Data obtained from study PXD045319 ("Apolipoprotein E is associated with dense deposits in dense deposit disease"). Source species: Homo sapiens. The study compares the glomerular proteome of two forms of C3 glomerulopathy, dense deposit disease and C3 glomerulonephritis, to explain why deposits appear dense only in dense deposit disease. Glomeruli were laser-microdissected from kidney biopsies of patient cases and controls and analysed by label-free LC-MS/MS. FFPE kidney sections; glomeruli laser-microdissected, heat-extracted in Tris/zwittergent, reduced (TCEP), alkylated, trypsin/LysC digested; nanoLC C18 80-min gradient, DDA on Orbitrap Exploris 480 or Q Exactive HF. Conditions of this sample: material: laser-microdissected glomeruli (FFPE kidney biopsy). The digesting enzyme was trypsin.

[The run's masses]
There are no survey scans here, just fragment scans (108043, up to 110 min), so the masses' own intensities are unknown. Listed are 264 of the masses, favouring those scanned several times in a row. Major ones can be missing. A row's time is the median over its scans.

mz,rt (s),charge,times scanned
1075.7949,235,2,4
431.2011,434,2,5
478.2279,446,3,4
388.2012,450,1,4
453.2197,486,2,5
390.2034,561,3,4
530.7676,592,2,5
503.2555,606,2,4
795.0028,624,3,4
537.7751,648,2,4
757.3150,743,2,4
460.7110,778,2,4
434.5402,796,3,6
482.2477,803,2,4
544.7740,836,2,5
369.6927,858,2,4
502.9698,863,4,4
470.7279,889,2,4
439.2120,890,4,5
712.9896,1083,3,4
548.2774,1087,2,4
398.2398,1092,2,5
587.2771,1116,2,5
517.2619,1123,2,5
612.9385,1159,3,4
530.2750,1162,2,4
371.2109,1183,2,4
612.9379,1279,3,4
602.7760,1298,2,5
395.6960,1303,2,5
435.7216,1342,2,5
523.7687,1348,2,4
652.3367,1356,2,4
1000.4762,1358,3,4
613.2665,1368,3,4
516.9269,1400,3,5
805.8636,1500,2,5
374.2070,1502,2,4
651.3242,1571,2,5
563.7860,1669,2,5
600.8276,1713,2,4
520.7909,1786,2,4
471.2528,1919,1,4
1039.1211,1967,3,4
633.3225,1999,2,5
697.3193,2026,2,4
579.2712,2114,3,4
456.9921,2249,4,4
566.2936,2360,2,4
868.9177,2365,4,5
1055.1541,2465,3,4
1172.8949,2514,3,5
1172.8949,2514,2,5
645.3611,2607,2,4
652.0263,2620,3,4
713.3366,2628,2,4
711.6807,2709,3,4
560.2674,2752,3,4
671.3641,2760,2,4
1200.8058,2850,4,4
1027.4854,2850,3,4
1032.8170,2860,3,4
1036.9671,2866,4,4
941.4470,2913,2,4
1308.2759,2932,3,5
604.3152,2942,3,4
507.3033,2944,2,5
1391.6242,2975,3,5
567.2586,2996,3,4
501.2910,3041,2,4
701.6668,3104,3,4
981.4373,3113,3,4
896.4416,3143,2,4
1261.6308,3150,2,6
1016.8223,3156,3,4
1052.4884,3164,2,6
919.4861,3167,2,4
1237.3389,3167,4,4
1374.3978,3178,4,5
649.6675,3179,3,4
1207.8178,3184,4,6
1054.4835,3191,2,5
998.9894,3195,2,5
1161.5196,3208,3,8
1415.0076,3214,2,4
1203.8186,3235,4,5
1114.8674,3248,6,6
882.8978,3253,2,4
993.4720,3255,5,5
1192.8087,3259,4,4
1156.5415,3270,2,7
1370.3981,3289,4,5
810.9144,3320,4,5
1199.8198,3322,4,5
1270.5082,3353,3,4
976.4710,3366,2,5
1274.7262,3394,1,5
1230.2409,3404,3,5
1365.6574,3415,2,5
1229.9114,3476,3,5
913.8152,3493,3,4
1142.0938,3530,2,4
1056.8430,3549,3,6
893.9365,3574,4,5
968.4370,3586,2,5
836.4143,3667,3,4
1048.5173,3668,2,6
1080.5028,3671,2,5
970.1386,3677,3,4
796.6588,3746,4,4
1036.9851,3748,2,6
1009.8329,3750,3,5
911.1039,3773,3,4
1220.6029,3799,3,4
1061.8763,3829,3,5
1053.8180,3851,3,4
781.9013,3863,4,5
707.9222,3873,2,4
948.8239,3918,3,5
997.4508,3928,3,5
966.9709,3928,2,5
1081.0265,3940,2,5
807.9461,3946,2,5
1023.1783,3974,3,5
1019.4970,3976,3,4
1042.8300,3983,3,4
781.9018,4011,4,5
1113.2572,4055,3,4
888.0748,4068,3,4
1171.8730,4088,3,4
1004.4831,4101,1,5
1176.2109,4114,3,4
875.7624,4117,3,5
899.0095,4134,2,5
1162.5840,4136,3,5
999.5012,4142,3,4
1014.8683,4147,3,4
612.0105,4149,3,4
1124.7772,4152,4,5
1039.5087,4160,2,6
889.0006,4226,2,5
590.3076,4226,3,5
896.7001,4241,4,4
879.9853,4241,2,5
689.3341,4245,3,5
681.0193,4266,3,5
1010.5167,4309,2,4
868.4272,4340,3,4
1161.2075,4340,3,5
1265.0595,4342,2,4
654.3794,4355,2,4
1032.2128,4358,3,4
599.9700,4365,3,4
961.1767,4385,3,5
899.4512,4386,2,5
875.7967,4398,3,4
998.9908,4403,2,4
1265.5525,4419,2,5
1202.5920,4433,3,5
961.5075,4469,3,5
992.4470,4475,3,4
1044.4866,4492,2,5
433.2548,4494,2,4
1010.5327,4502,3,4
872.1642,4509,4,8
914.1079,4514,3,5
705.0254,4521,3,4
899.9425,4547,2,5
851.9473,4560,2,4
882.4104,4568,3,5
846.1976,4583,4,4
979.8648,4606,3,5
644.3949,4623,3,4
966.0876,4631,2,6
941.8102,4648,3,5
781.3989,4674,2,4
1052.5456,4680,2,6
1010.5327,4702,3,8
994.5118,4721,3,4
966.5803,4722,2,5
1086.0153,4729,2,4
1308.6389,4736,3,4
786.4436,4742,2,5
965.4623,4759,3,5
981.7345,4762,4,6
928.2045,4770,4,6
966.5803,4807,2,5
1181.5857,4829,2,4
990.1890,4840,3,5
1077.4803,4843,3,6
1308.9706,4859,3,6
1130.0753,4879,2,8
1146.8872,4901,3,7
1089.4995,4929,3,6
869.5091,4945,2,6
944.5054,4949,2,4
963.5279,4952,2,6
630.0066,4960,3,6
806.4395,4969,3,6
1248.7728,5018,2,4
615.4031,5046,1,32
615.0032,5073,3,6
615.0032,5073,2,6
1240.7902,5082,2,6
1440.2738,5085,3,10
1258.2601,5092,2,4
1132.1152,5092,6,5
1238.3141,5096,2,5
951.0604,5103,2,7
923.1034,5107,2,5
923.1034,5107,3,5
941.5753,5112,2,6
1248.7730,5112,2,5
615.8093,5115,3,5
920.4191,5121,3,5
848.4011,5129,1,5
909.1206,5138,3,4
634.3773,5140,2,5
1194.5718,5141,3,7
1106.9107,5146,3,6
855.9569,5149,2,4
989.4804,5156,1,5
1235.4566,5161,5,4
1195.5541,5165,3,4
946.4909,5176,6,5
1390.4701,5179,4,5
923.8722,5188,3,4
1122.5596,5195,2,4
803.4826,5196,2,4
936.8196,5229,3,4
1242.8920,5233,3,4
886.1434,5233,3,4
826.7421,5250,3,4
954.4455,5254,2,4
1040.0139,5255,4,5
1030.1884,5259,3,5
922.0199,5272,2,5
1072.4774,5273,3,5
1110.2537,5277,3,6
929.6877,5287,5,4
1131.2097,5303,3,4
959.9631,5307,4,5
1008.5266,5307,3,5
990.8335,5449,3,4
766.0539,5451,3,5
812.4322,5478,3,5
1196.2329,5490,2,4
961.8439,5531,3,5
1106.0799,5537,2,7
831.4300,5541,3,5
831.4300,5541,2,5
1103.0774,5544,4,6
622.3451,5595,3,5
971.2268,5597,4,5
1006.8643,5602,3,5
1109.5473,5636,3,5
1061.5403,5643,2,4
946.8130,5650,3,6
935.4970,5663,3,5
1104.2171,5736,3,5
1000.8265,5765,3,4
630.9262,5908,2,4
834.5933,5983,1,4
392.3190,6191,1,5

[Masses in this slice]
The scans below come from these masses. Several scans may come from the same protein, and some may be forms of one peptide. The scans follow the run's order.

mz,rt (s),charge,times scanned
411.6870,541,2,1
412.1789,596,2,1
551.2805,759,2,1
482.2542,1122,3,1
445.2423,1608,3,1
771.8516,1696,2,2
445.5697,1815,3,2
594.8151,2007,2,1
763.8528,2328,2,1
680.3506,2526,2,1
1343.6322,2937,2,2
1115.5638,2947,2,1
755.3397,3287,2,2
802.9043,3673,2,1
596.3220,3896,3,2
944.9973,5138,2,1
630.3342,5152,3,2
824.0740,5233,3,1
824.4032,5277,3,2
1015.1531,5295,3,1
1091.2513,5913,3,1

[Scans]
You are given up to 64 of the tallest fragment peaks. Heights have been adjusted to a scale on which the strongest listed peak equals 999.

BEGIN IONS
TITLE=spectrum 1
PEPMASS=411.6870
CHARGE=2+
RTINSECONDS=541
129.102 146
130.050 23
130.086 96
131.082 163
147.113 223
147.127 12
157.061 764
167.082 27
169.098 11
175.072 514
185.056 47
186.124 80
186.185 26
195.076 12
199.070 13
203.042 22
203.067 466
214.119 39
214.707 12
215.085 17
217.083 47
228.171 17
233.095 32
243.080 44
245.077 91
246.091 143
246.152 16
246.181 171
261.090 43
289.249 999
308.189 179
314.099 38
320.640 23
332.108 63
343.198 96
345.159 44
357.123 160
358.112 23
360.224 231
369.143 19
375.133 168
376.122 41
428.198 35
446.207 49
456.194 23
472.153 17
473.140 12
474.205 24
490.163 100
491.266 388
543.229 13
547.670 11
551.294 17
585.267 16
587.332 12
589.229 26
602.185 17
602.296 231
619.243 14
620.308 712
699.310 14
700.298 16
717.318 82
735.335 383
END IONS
Possible peptides:
#1 SDEMNVK (0.99)
From: Myosin light polypeptide 6 (MYL6, P60660)
Peak annotations:
- 129.102: y1-H2O
- 130.086: y1-NH3
- 147.113: y1
- 175.072: a2
- 185.056: b2-H2O
- 186.124: int(NV-CO)
- 203.067: b2
- 214.119: int(NV)
- 217.083: int(DE-CO)
- 228.171: y2-H2O
- 233.095: int(EM-CO)
- 243.080: int(EM-H2O)
- 245.077: int(DE)
- 246.091: int(MN)
- 246.181: y2
- 261.090: int(EM)
- 314.099: b3-H2O
- 332.108: b3
- 343.198: y3-NH3
- 345.159: int(MNV)
- 357.123: int(EMN-H2O)
- 360.224: y3
- 375.133: int(EMN)
- 474.205: int(EMNV)
- 490.163: int(DEMN)
- 491.266: y4
- 602.296: y5-H2O
- 620.308: y5
- 717.318: y6-H2O
- 735.335: y6

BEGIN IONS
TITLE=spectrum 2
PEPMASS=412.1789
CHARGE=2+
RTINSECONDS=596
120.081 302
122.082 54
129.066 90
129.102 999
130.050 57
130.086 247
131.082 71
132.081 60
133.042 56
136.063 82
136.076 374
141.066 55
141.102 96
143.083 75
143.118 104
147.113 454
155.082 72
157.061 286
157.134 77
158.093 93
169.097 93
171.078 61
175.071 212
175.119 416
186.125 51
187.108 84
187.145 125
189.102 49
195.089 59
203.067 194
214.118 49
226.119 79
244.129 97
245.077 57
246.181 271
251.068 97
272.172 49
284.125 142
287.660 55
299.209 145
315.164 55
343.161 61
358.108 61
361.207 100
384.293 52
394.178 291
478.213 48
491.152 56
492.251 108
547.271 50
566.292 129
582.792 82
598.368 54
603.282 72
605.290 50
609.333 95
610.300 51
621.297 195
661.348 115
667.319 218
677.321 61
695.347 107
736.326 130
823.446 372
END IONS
Against scan 1, this peptide measures about 0.98 Da heavier. Recurring here: scan 1's b2, y1 and y2. Moved by the same mass: scan 1's y3 to 361.207, y4 to 492.251, y5 to 621.297, y6 to 736.326.
Possible peptides:
#1 SDEMN[Deamidated]VK (0.99)
From: Myosin light polypeptide 6 (MYL6, P60660)
Peak annotations:
- 129.102: y1-H2O
- 130.086: y1-NH3
- 147.113: y1
- 175.071: a2
- 203.067: b2
- 246.181: y2
- 361.207: y3
- 492.251: y4
- 603.282: y5-H2O
- 621.297: y5
- 736.326: y6

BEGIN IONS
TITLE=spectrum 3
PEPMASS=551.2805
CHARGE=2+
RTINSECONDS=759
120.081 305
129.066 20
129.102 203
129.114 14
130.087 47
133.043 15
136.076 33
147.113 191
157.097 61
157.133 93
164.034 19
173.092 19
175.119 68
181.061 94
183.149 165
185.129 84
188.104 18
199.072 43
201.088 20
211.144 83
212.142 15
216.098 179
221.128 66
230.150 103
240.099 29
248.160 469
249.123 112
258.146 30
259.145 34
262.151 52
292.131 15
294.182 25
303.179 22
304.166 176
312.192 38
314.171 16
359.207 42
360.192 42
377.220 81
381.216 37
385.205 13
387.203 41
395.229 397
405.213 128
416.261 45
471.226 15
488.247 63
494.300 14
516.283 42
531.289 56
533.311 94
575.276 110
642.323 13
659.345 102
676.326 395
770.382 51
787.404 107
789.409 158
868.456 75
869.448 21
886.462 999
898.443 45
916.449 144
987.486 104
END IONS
Possible peptides:
#1 SQPLTSPESR (0.99)
From: Utrophin (UTRN, P46939)
Peak annotations:
- 129.114: imm. R
- 175.119: y1
- 188.104: a2
- 199.072: b2-NH3
- 216.098: b2
- 262.151: y2
- 294.182: int(PLT-H2O)
- 312.192: int(PLT)
- 488.247: y4
- 575.276: y5
- 676.326: y6
- 789.409: y7
- 868.456: y8-H2O
- 886.462: y8

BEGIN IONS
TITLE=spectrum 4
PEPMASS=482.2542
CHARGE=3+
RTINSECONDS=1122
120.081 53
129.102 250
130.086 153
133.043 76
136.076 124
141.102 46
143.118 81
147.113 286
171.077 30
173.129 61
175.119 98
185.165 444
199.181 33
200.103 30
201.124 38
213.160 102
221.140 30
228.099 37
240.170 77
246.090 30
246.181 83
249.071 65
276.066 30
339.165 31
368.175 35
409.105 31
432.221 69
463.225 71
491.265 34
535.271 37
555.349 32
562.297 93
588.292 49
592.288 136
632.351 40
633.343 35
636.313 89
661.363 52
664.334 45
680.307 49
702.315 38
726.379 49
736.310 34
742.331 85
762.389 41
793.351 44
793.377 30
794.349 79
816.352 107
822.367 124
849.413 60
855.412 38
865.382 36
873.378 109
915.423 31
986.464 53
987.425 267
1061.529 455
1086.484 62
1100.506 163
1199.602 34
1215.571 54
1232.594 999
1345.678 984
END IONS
Against scan 1, this peptide measures about 622.38 Da heavier. The peaks in common include scan 1's y1, y2 and y4.
Possible peptides:
#1 VLGNPK[Methyl]SDEMNVK (0.85)
#2 anything else (0.15)
From: Myosin light polypeptide 6 (MYL6, P60660)
Peak annotations:
- 129.102: y1-H2O
- 130.086: y1-NH3
- 147.113: y1
- 185.165: a2
- 213.160: b2
- 240.170: int(PK[Methyl])
- 246.090: int(MN)
- 246.181: y2
- 491.265: y4
- 588.292: y10++
- 664.334: y12-H2O++
- 702.315: int(PK[Methyl]SDEM)
- 822.367: y7
- 1061.529: y9
- 1215.571: y11-NH3
- 1232.594: y11
- 1345.678: y12

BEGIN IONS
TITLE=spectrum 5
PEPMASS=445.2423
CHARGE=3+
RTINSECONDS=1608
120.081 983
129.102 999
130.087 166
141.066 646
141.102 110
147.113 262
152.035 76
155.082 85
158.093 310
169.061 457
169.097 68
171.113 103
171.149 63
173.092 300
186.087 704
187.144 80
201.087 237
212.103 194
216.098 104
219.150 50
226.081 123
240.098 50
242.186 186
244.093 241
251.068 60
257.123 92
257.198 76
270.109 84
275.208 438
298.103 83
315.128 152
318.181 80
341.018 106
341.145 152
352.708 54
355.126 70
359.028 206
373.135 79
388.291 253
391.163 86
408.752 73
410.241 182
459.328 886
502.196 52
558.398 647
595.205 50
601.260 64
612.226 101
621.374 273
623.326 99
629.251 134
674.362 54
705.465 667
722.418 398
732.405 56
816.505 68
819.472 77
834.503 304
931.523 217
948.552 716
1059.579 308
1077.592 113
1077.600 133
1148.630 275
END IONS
Possible peptides:
#1 ANAENEFVALKK (0.99)
From: Keratin, type II cuticular Hb4 (KRT84, Q9NSB2) (or a close relative), a common contaminant
Peak annotations:
- 120.081: imm. F
- 129.102: y1-H2O
- 130.087: y1-NH3
- 147.113: y1
- 158.093: a2
- 169.061: b2-NH3
- 171.113: int(VA)
- 173.092: int(AE-CO)
- 186.087: b2
- 201.087: int(AE)
- 216.098: int(EN-CO)
- 226.081: int(EN-H2O)
- 240.098: b3-NH3
- 242.186: int(LK)
- 244.093: int(EN)
- 257.123: b3
- 257.198: y2-H2O
- 275.208: y2
- 315.128: int(NAE)
- 318.181: int(FVA)
- 355.126: int(ENE-H2O)
- 373.135: int(ENE)
- 388.291: y3
- 391.163: int(NEF)
- 408.752: y7-H2O++
- 459.328: y4
- 558.398: y5
- 601.260: a6
- 612.226: b6-NH3
- 623.326: y11-NH3++
- 629.251: b6
- 705.465: y6
- 834.503: y7
- 931.523: y8-NH3
- 948.552: y8
- 1059.579: y9-H2O
- 1077.592: y9
- 1148.630: y10

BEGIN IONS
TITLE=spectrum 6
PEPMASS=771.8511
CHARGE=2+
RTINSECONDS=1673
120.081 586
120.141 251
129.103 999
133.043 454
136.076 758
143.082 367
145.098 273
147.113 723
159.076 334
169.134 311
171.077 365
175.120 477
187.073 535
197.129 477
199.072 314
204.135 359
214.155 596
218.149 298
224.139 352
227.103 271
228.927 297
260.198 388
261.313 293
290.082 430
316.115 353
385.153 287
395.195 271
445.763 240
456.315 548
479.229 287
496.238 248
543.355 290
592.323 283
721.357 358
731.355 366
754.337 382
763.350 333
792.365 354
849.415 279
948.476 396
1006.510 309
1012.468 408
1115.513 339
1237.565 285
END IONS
Possible peptides:
#1 QLC[Carbamidomethyl]EYQELM[Oxidation]NAK (0.99)
From: Keratin, type II cuticular Hb4 (KRT84, Q9NSB2) (or a close relative), a common contaminant
Peak annotations:
- 129.103: y1-H2O
- 133.043: imm. C(cam)
- 136.076: imm. Y
- 147.113: y1
- 214.155: a2
- 218.149: y2
- 224.139: b2-H2O
- 385.153: b3-NH3
- 479.229: y4
- 721.357: y6
- 849.415: y7
- 948.476: y8-CH4SO

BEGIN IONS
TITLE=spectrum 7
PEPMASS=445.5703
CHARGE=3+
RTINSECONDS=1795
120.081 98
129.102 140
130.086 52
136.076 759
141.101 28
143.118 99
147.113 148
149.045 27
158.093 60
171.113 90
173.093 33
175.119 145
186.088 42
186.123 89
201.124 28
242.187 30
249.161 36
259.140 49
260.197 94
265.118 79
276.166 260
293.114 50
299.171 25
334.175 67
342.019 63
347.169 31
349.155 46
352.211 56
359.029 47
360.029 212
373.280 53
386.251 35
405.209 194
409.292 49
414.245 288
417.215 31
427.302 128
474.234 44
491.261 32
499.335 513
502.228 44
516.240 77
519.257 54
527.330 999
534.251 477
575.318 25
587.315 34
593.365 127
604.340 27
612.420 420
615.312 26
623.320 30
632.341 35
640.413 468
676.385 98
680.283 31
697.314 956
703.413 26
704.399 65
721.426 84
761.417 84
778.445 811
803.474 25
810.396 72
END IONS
Possible peptides: no confident match

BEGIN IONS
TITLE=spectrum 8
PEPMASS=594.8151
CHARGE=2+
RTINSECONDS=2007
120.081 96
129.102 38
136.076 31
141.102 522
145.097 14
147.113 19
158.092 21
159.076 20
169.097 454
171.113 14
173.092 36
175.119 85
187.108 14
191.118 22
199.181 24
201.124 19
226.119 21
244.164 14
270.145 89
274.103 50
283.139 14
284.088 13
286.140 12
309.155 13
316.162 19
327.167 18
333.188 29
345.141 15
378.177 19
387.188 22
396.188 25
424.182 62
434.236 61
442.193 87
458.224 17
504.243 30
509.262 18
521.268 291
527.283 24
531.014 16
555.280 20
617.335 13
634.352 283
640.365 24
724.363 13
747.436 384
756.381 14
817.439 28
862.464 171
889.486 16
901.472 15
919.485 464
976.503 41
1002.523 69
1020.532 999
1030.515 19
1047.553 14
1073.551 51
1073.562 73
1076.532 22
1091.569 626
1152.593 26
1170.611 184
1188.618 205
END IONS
Possible peptides:
#1 PATGDLLSTGTR (0.99)
From: Keratin, type II cuticular Hb4 (KRT84, Q9NSB2) (or a close relative), a common contaminant
Peak annotations:
- 141.102: a2
- 145.097: int(AT-CO)
- 158.092: y1-NH3
- 159.076: int(TG)
- 169.097: b2
- 173.092: int(AT)
- 175.119: y1
- 201.124: int(LS)
- 270.145: b3
- 274.103: int(TGD)
- 286.140: int(GDL)
- 309.155: b4-H2O
- 316.162: y3-NH3
- 327.167: b4
- 333.188: y3
- 345.141: int(ATGD)
- 387.188: int(TGDL)
- 424.182: b5-H2O
- 434.236: y4
- 442.193: b5
- 504.243: y5-NH3
- 521.268: y5
- 527.283: a6
- 555.280: b6
- 634.352: y6
- 747.436: y7
- 862.464: y8
- 901.472: y9-H2O
- 919.485: y9
- 1002.523: y10-H2O
- 1020.532: y10
- 1073.562: y11-H2O
- 1091.569: y11
- 1188.618: parent

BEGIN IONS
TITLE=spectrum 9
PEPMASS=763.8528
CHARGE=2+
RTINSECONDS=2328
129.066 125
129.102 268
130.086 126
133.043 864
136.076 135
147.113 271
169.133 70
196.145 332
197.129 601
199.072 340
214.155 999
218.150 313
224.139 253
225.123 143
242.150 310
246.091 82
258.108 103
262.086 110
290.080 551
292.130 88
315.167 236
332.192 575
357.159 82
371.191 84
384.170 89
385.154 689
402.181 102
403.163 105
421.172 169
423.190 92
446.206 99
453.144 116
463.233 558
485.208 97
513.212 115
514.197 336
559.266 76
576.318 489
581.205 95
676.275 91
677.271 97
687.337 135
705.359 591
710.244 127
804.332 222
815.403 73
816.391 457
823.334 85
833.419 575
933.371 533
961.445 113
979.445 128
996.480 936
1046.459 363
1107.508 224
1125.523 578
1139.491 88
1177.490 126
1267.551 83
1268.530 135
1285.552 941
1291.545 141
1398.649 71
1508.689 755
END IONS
Relative to scan 6, this peptide measures about 16.00 Da lighter. The peaks in common include that scan's y1 and y2. Moved by the same mass: scan 6's y4 to 463.233, y6 to 705.359, y7 to 833.419.
Possible peptides:
#1 QLC[Carbamidomethyl]EYQELMNAK (0.99)
From: Keratin, type II cuticular Hb4 (KRT84, Q9NSB2) (or a close relative), a common contaminant
Peak annotations:
- 129.102: y1-H2O
- 130.086: y1-NH3
- 133.043: imm. C(cam)
- 136.076: imm. Y
- 147.113: y1
- 214.155: a2
- 218.150: y2
- 224.139: b2-H2O
- 225.123: b2-NH3
- 242.150: b2
- 246.091: int(MN)
- 258.108: int(QE)
- 262.086: int(C[Carbamidomethyl]E-CO)
- 290.080: int(C[Carbamidomethyl]E)
- 292.130: int(YQ)
- 315.167: y3-NH3
- 332.192: y3
- 371.191: int(QEL)
- 384.170: b3-H2O
- 385.154: b3-NH3
- 402.181: b3
- 403.163: int(LC[Carbamidomethyl]E)
- 421.172: int(EYQ)
- 446.206: y4-NH3
- 453.144: int(C[Carbamidomethyl]EY)
- 463.233: y4
- 513.212: b4-H2O
- 514.197: b4-NH3
- 576.318: y5
- 581.205: int(C[Carbamidomethyl]EYQ)
- 676.275: b5-H2O
- 705.359: y6
- 804.332: b6-H2O
- 815.403: y7-H2O
- 816.391: y7-NH3
- 833.419: y7
- 933.371: b7-H2O
- 996.480: y8
- 1046.459: b8-H2O
- 1107.508: y9-H2O
- 1125.523: y9
- 1177.490: b9-H2O
- 1267.551: y10-H2O
- 1268.530: y10-NH3
- 1285.552: y10
- 1291.545: b10-H2O
- 1398.649: y11

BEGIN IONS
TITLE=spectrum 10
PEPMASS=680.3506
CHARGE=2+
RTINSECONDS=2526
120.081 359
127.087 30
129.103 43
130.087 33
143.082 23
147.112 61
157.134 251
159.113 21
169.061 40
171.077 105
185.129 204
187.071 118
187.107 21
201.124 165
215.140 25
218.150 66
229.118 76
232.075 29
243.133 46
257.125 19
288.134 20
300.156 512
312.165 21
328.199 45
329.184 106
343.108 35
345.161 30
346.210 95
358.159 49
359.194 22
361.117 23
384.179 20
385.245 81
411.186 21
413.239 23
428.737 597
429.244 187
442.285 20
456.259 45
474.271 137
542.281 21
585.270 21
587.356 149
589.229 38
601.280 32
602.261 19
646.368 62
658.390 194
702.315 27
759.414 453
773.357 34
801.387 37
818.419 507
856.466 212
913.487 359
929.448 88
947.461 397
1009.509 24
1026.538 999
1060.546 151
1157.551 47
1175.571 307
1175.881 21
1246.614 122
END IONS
Possible peptides:
#1 LADLEC[Carbamidomethyl]ALQQAK (0.99)
From: Keratin, type II cuticular Hb4 (KRT84, Q9NSB2) (or a close relative), a common contaminant
Peak annotations:
- 129.103: y1-H2O
- 130.087: y1-NH3
- 147.112: y1
- 157.134: a2
- 185.129: b2
- 187.071: int(AD)
- 201.124: y2-NH3
- 215.140: int(LE-CO)
- 218.150: y2
- 229.118: int(DL)
- 232.075: int(C[Carbamidomethyl]A)
- 243.133: int(LE)
- 257.125: int(QQ)
- 300.156: b3
- 328.199: y3-H2O
- 329.184: y3-NH3
- 343.108: int(EC[Carbamidomethyl]A-H2O)
- 345.161: int(C[Carbamidomethyl]AL)
- 346.210: y3
- 358.159: int(DLE)
- 361.117: int(EC[Carbamidomethyl]A)
- 385.245: a4
- 413.239: b4
- 456.259: y4-H2O
- 474.271: y4
- 542.281: b5
- 587.356: y5
- 658.390: y6
- 702.315: b6
- 773.357: b7
- 801.387: y7-NH3
- 818.419: y7
- 929.448: y8-H2O
- 947.461: y8
- 1060.546: y9
- 1157.551: y10-H2O
- 1175.571: y10
- 1246.614: y11

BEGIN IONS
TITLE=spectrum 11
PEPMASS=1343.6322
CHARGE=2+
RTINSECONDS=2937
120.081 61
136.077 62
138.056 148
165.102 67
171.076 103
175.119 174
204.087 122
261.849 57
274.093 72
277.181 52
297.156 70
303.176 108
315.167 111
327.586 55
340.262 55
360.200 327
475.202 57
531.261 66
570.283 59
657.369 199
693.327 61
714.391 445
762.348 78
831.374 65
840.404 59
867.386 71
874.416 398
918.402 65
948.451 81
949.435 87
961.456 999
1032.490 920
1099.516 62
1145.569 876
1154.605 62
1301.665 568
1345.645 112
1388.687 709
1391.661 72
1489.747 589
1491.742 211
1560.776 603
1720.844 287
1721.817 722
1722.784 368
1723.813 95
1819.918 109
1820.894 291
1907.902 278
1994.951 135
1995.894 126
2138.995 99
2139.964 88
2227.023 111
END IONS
Possible peptides:
#1 GGVTFSGSSSVC[Carbamidomethyl]ATSGVLASC[Carbamidomethyl]GPSLGGAR (0.99)
From: Keratin, type II cuticular Hb4 (KRT84, Q9NSB2) (or a close relative), a common contaminant
Peak annotations:
- 120.081: imm. F
- 175.119: y1
- 297.156: b4-H2O
- 303.176: y3
- 315.167: b4
- 360.200: y4
- 531.261: b6-H2O
- 657.369: y7
- 693.327: b8
- 714.391: y8
- 762.348: b9-H2O
- 867.386: b10
- 874.416: y9
- 948.451: b11-H2O
- 961.456: y10
- 1032.490: y11
- 1145.569: y12
- 1301.665: y14
- 1388.687: y15
- 1489.747: y16
- 1560.776: y17

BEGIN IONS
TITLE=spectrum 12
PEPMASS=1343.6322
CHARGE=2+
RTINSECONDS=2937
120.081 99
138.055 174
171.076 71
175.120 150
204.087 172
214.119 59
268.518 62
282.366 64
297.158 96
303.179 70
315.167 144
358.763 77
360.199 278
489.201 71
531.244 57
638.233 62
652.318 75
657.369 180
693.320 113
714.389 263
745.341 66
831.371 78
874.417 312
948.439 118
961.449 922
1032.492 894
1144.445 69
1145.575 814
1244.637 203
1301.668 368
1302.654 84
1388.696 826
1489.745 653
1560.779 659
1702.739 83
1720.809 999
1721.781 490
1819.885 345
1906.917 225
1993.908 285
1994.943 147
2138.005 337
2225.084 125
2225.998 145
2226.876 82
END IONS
The same precursor as scan 11 and at about the same time. Recurring here: scan 11's y9, y10, y11, y12, y14, y15, y16 and y17.
Possible peptides:
#1 GGVTFSGSSSVC[Carbamidomethyl]ATSGVLASC[Carbamidomethyl]GPSLGGAR (0.99)
From: Keratin, type II cuticular Hb4 (KRT84, Q9NSB2) (or a close relative), a common contaminant
Peak annotations:
- 120.081: imm. F
- 175.120: y1
- 214.119: b3
- 297.158: b4-H2O
- 303.179: y3
- 315.167: b4
- 360.199: y4
- 657.369: y7
- 693.320: b8
- 714.389: y8
- 874.417: y9
- 948.439: b11-H2O
- 961.449: y10
- 1032.492: y11
- 1145.575: y12
- 1244.637: y13
- 1301.668: y14
- 1388.696: y15
- 1489.745: y16
- 1560.779: y17
- 1720.809: y18
- 1819.885: y19
- 1906.917: y20
- 2138.005: y23

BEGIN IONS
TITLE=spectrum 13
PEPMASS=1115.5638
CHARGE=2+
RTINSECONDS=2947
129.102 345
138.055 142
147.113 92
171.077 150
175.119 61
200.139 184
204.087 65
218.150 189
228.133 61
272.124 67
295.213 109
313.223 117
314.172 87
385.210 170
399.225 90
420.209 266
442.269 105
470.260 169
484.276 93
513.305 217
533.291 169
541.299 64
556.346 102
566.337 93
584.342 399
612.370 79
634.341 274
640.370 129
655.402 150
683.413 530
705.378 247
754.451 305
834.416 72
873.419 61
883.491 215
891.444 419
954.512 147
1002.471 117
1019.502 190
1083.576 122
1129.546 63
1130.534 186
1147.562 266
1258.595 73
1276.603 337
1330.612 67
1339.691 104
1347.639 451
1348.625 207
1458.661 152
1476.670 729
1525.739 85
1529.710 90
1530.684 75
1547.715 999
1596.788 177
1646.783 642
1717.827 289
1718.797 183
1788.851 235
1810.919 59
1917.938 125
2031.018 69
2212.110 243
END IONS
Possible peptides:
#1 AKLEAAVAEAEQQGEATLSDAK (0.99)
From: Keratin, type II cuticular Hb4 (KRT84, Q9NSB2) (or a close relative), a common contaminant
Peak annotations:
- 129.102: y1-H2O
- 147.113: y1
- 200.139: b2
- 218.150: y2
- 272.124: int(EAA)
- 295.213: b3-H2O
- 313.223: b3
- 314.172: int(LEA)
- 385.210: int(LEAA)
- 420.209: y4
- 442.269: b4
- 513.305: b5
- 533.291: y5
- 556.346: a6
- 566.337: b6-H2O
- 584.342: b6
- 634.341: y6
- 683.413: b7
- 705.378: y7
- 754.451: b8
- 834.416: y8
- 883.491: b9
- 891.444: y9
- 1002.471: y10-NH3
- 1019.502: y10
- 1083.576: b11
- 1129.546: y11-H2O
- 1130.534: y11-NH3
- 1147.562: y11
- 1258.595: y12-H2O
- 1276.603: y12
- 1330.612: y13-NH3
- 1339.691: b13
- 1347.639: y13
- 1458.661: y14-H2O
- 1476.670: y14
- 1525.739: b15
- 1529.710: y15-H2O
- 1530.684: y15-NH3
- 1547.715: y15
- 1596.788: b16
- 1646.783: y16
- 1717.827: y17
- 1788.851: y18
- 1810.919: b18

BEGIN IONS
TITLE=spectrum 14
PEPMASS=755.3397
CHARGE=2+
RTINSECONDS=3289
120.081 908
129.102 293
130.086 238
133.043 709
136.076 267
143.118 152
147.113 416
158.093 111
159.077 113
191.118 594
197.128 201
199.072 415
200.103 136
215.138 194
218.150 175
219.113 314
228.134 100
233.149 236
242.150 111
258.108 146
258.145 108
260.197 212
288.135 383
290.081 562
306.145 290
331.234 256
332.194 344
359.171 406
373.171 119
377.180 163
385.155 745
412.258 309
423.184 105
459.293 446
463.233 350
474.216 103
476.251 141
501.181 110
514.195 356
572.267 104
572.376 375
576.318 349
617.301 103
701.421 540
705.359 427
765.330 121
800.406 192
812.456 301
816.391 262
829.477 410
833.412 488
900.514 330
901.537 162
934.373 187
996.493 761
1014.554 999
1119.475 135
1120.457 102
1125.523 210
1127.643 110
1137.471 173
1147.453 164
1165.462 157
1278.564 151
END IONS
Relative to scan 9, the neutral mass is about 17.03 Da lighter. The peaks in common include scan 9's y2, y3, y4, y5, y6, y7, y8 and y9. Moved by the same mass: scan 9's b3 to 385.155.
Possible peptides:
#1 [Gln->pyro-Glu]-QLC[Carbamidomethyl]EYQELMNAK (0.99)
From: Keratin, type II cuticular Hb4 (KRT84, Q9NSB2) (or a close relative), a common contaminant
Peak annotations:
- 129.102: y1-H2O
- 130.086: y1-NH3
- 133.043: imm. C(cam)
- 136.076: imm. Y
- 147.113: y1
- 197.128: a2
- 218.150: y2
- 332.194: y3
- 385.155: b3
- 463.233: y4
- 514.195: b4
- 576.318: y5
- 705.359: y6
- 816.391: y7-NH3
- 833.412: y7
- 934.373: b7
- 996.493: y8
- 1125.523: y9

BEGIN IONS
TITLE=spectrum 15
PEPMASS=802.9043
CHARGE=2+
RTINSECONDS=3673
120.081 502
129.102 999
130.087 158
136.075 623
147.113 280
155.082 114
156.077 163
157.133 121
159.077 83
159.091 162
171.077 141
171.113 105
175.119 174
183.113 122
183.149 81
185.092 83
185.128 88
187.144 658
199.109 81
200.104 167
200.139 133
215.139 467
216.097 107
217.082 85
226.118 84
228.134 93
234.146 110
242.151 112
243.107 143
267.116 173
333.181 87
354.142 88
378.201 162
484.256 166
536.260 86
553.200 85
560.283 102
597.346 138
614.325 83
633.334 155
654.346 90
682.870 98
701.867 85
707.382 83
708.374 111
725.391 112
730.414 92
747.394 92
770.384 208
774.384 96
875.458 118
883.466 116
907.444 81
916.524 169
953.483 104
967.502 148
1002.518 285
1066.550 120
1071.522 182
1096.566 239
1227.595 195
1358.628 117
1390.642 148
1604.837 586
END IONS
Possible peptides:
#1 TLYMEEIQLLQSH (0.99)
From: Keratin, type II cuticular Hb4 (KRT84, Q9NSB2) (or a close relative), a common contaminant
Peak annotations:
- 136.075: imm. Y
- 156.077: y1
- 187.144: a2
- 215.139: b2
- 243.107: y2
- 354.142: y3-NH3
- 378.201: b3
- 484.256: y4
- 597.346: y5
- 707.382: y6-H2O
- 708.374: y6-NH3
- 725.391: y6
- 967.502: y8
- 1096.566: y9
- 1227.595: y10
- 1390.642: y11

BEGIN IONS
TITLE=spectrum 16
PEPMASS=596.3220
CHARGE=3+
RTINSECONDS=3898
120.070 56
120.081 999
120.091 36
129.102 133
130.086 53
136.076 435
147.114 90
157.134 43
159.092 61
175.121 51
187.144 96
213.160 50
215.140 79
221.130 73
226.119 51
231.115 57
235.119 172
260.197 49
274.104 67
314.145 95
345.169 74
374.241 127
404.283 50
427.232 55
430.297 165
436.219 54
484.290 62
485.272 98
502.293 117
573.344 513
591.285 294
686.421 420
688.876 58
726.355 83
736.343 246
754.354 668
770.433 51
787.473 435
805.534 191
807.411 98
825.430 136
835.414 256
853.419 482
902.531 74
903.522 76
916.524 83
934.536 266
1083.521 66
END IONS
Possible peptides:
#1 HPQLDYVFTLAQNLK (0.99)
From: Utrophin (UTRN, P46939)
Peak annotations:
- 120.081: imm. F
- 129.102: y1-H2O
- 130.086: y1-NH3
- 136.076: imm. Y
- 147.114: y1
- 187.144: int(TL-CO)
- 215.140: int(TL)
- 226.119: int(PQ)
- 235.119: b2
- 260.197: y2
- 314.145: int(AQN)
- 345.169: b3-H2O
- 374.241: y3
- 427.232: int(LAQN)
- 484.290: y4-H2O
- 485.272: y4-NH3
- 502.293: y4
- 573.344: y5
- 591.285: b5
- 686.421: y6
- 726.355: a6
- 736.343: b6-H2O
- 754.354: b6
- 770.433: y7-NH3
- 787.473: y7
- 825.430: a7
- 835.414: b7-H2O
- 853.419: b7
- 916.524: y8-H2O
- 934.536: y8
- 1083.521: b9-H2O

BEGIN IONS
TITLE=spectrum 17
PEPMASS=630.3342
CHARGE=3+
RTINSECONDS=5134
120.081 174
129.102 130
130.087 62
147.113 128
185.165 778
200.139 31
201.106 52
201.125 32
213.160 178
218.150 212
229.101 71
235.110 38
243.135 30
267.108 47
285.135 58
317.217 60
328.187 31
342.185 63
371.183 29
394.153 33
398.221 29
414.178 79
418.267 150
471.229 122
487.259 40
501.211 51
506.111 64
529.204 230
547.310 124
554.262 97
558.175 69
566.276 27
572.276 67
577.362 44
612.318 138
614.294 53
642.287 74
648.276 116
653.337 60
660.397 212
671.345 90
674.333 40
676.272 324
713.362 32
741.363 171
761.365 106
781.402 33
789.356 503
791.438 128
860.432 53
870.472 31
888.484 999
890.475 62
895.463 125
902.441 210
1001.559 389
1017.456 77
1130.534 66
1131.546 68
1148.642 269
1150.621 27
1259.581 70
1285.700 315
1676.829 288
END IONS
Possible peptides:
#1 VLDFEHFLPMLQ[Deamidated]TVAK (0.99)
From: Myosin light polypeptide 6 (MYL6, P60660)
Peak annotations:
- 120.081: imm. F
- 129.102: y1-H2O
- 130.087: y1-NH3
- 147.113: y1
- 185.165: a2
- 200.139: y2-H2O
- 201.106: int(PM-CO)
- 201.125: y2-NH3
- 213.160: b2
- 218.150: y2
- 229.101: int(PM)
- 243.135: int(LQ[Deamidated])
- 267.108: int(EH)
- 285.135: int(HF)
- 317.217: y3
- 328.187: b3
- 342.185: int(LPM)
- 371.183: b6++
- 398.221: int(HFL)
- 414.178: int(FEH)
- 418.267: y4
- 471.229: int(PMLQ[Deamidated])
- 529.204: int(DFEH)
- 547.310: y5
- 572.276: int(PMLQ[Deamidated]T)
- 660.397: y6
- 671.345: int(PMLQ[Deamidated]TV)
- 713.362: a6
- 741.363: b6
- 781.402: y13++
- 791.438: y7
- 870.472: y8-H2O
- 888.484: y8
- 895.463: y15++
- 1148.642: y10
- 1285.700: y11
- 1676.829: y14

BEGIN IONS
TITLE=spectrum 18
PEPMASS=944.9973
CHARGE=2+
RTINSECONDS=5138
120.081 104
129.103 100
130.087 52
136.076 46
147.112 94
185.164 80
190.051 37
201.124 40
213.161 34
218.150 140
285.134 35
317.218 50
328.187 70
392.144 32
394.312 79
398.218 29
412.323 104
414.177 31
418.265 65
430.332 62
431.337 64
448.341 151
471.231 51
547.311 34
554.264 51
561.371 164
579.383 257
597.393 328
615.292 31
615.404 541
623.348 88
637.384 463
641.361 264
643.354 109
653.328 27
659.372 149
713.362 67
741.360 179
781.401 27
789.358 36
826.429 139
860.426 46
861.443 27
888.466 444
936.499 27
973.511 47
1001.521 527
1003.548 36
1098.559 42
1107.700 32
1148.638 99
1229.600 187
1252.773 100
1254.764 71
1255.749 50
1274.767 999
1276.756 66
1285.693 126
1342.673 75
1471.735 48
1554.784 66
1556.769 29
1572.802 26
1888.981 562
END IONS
Same neutral mass as scan 17, at another charge and at about the same time. The peaks in common include scan 17's y1, y2, y3, y4, y5, y10, y11 and y13++.
Possible peptides:
#1 VLDFEHFLPMLQ[Deamidated]TVAK (0.99)
From: Myosin light polypeptide 6 (MYL6, P60660)
Peak annotations:
- 120.081: imm. F
- 129.103: y1-H2O
- 130.087: y1-NH3
- 147.112: y1
- 185.164: a2
- 201.124: y2-NH3
- 213.161: b2
- 218.150: y2
- 317.218: y3
- 328.187: b3
- 392.144: int(DFE)
- 398.218: int(HFL)
- 414.177: int(FEH)
- 418.265: y4
- 547.311: y5
- 643.354: y11++
- 713.362: a6
- 741.360: b6
- 781.401: y13++
- 936.499: parent-NH3++
- 973.511: a8
- 1001.521: b8
- 1098.559: b9
- 1148.638: y10
- 1229.600: b10
- 1285.693: y11
- 1342.673: b11
- 1471.735: b12
- 1554.784: b13-H2O
- 1572.802: b13
- 1888.981: parent

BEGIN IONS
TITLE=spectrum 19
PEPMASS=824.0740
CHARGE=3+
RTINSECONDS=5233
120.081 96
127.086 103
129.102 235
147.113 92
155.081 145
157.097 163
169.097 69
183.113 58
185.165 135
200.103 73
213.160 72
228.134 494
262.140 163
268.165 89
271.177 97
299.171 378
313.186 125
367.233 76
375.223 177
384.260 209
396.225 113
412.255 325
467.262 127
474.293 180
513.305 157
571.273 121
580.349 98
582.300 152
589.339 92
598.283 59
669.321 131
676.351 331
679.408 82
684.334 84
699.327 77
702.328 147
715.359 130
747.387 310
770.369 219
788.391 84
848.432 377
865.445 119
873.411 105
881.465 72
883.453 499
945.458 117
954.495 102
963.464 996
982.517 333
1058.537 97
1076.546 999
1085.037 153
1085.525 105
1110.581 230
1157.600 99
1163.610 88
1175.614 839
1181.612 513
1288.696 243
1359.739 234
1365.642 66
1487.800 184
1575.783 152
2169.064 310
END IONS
Possible peptides:
#1 GPFPPVWNPITYLDHNNFWR (0.90)
From: Amine oxidase [flavin-containing] B (MAOB, P27338)
Peak annotations:
- 120.081: imm. F
- 127.086: a2
- 155.081: b2
- 788.391: y12++
- 873.411: y6
- 1085.037: y17++
- 1365.642: y10
- 1575.783: y12
- 2169.064: y17
Likely co-fragmented peptide: GVAALTSDPAVQAIVLDTASDVLDK/3 at m/z 823.77, with y1 147.113, b2 157.097, b3 228.134, y2 262.140, b4 299.171, y3 375.223, b5 412.255, y4 474.293, b6 513.305, y6 676.351, b8 715.359, y7 747.387, y8 848.432, b10 883.453, y9 963.464, b11 982.517, y10 1076.546, b12 1110.581, y11 1175.614, b13 1181.612, y12 1288.696, y13 1359.739, y14 1487.800

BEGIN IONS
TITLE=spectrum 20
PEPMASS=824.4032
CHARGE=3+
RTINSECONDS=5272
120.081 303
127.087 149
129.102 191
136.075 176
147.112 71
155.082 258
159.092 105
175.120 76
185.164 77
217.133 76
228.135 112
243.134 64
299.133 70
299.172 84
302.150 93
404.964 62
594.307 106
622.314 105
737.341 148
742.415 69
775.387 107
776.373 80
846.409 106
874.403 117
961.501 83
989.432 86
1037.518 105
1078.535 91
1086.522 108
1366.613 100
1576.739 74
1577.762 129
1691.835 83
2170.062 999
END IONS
Relative to scan 19, the neutral mass is about 0.99 Da heavier. The peaks in common include that scan's b2. Moved by the same mass: scan 19's y6 to 874.403, y10 to 1366.613, y12 to 1576.739, y17 to 2170.062.
Possible peptides:
#1 GPFPPVWNPITYLDHN[Deamidated]NFWR (0.85)
#2 anything else (0.15)
From: Amine oxidase [flavin-containing] B (MAOB, P27338)
Peak annotations:
- 120.081: imm. F
- 127.087: a2
- 136.075: imm. Y
- 155.082: b2
- 159.092: imm. W
- 175.120: y1
- 302.150: b3
- 594.307: int(PPVWN)
- 622.314: y4
- 737.341: y5
- 874.403: y6
- 989.432: y7
- 1366.613: y10
- 1576.739: y12
- 2170.062: y17

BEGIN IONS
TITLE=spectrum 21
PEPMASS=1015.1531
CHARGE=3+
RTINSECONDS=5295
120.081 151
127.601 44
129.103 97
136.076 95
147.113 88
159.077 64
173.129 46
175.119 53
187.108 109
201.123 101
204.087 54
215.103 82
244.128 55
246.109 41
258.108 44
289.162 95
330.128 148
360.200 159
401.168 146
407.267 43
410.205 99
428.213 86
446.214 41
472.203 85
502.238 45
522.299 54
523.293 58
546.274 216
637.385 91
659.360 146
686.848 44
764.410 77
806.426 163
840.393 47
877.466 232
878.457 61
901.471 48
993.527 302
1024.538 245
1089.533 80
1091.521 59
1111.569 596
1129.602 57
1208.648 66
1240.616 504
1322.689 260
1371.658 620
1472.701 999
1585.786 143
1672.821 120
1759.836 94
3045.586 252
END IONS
Possible peptides:
#1 DVDAAFMNKSDLEAN[Deamidated]VDTLTQEIDFLK (0.45)
#2 DVDAAFMN[Deamidated]KSDLEANVDTLTQEIDFLK (0.40)
From: Keratin, type II cuticular Hb4 (KRT84, Q9NSB2) (or a close relative), a common contaminant
Peak annotations under the best match:
- 120.081: imm. F
- 129.103: y1-H2O
- 147.113: y1
- 187.108: a2
- 215.103: b2
- 258.108: int(DAA)
- 330.128: b3
- 401.168: b4
- 407.267: y3
- 472.203: b5
- 522.299: y4
- 764.410: y6
- 993.527: y8
- 1322.689: y11

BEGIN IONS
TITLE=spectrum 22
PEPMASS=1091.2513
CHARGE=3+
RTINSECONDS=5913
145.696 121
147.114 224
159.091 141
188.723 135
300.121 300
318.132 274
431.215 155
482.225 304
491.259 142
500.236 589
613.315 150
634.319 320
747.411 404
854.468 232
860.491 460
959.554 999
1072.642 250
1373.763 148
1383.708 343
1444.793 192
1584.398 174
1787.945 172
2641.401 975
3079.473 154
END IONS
Possible peptides:
#1 TSEISIPADLDKTITELADWLVLIDQMLK (0.90)
From: Utrophin (UTRN, P46939)
Peak annotations:
- 147.114: y1
- 159.091: imm. W
- 300.121: b3-H2O
- 318.132: b3
- 431.215: b4
- 500.236: b5-H2O
- 613.315: b6-H2O
- 634.319: y5
- 747.411: y6
- 860.491: y7
- 959.554: y8
- 1072.642: y9
- 1373.763: y11
- 1444.793: y12
- 1787.945: y15
- 2641.401: y23

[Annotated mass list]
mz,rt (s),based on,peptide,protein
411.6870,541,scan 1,SDEMNVK,MYL6
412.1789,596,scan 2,SDEMN[Deamidated]VK,MYL6
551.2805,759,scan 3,SQPLTSPESR,UTRN
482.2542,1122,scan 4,VLGNPK[Methyl]SDEMNVK,MYL6
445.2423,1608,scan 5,ANAENEFVALKK,"KRT84 (or a close relative), a contaminant"
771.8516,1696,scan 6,QLC[Carbamidomethyl]EYQELM[Oxidation]NAK,"KRT84 (or a close relative), a contaminant"
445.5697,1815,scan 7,not assigned,-
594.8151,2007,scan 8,PATGDLLSTGTR,"KRT84 (or a close relative), a contaminant"
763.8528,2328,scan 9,QLC[Carbamidomethyl]EYQELMNAK,"KRT84 (or a close relative), a contaminant"
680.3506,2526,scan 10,LADLEC[Carbamidomethyl]ALQQAK,"KRT84 (or a close relative), a contaminant"
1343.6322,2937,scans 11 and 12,GGVTFSGSSSVC[Carbamidomethyl]ATSGVLASC[Carbamidomethyl]GPSLGGAR,"KRT84 (or a close relative), a contaminant"
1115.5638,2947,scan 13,AKLEAAVAEAEQQGEATLSDAK,"KRT84 (or a close relative), a contaminant"
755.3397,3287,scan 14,[Gln->pyro-Glu]-QLC[Carbamidomethyl]EYQELMNAK,"KRT84 (or a close relative), a contaminant"
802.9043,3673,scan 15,TLYMEEIQLLQSH,"KRT84 (or a close relative), a contaminant"
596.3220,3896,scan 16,HPQLDYVFTLAQNLK,UTRN
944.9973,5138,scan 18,VLDFEHFLPMLQ[Deamidated]TVAK,MYL6
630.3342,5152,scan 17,VLDFEHFLPMLQ[Deamidated]TVAK,MYL6
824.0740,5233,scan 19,GPFPPVWNPITYLDHNNFWR,MAOB
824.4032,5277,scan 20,GPFPPVWNPITYLDHN[Deamidated]NFWR,MAOB
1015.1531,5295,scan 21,DVDAAFMNKSDLEAN[Deamidated]VDTLTQEIDFLK (uncertain),"KRT84 (or a close relative), a contaminant"
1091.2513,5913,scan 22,TSEISIPADLDKTITELADWLVLIDQMLK,UTRN

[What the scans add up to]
- Scans 1, 2, 4, 17 and 18: 3 peptides of Myosin light polypeptide 6 (MYL6, P60660). These scans cover residues 51-79 of its 151 residues.
- Scans 3, 16 and 22: 3 peptides of Utrophin (UTRN, P46939). These scans cover residues 1400-1409, 2222-2250 and 2280-2294 of its 3433 residues.
- Scans 5, 6, 8, 9, 10, 11, 12, 13, 14, 15 and 21: 8 peptides of Keratin, type II cuticular Hb4 (KRT84, Q9NSB2), a common contaminant. These scans cover residues 261-312, 403-424, 427-438, 444-455, 510-538 and 541-552 of its 600 residues.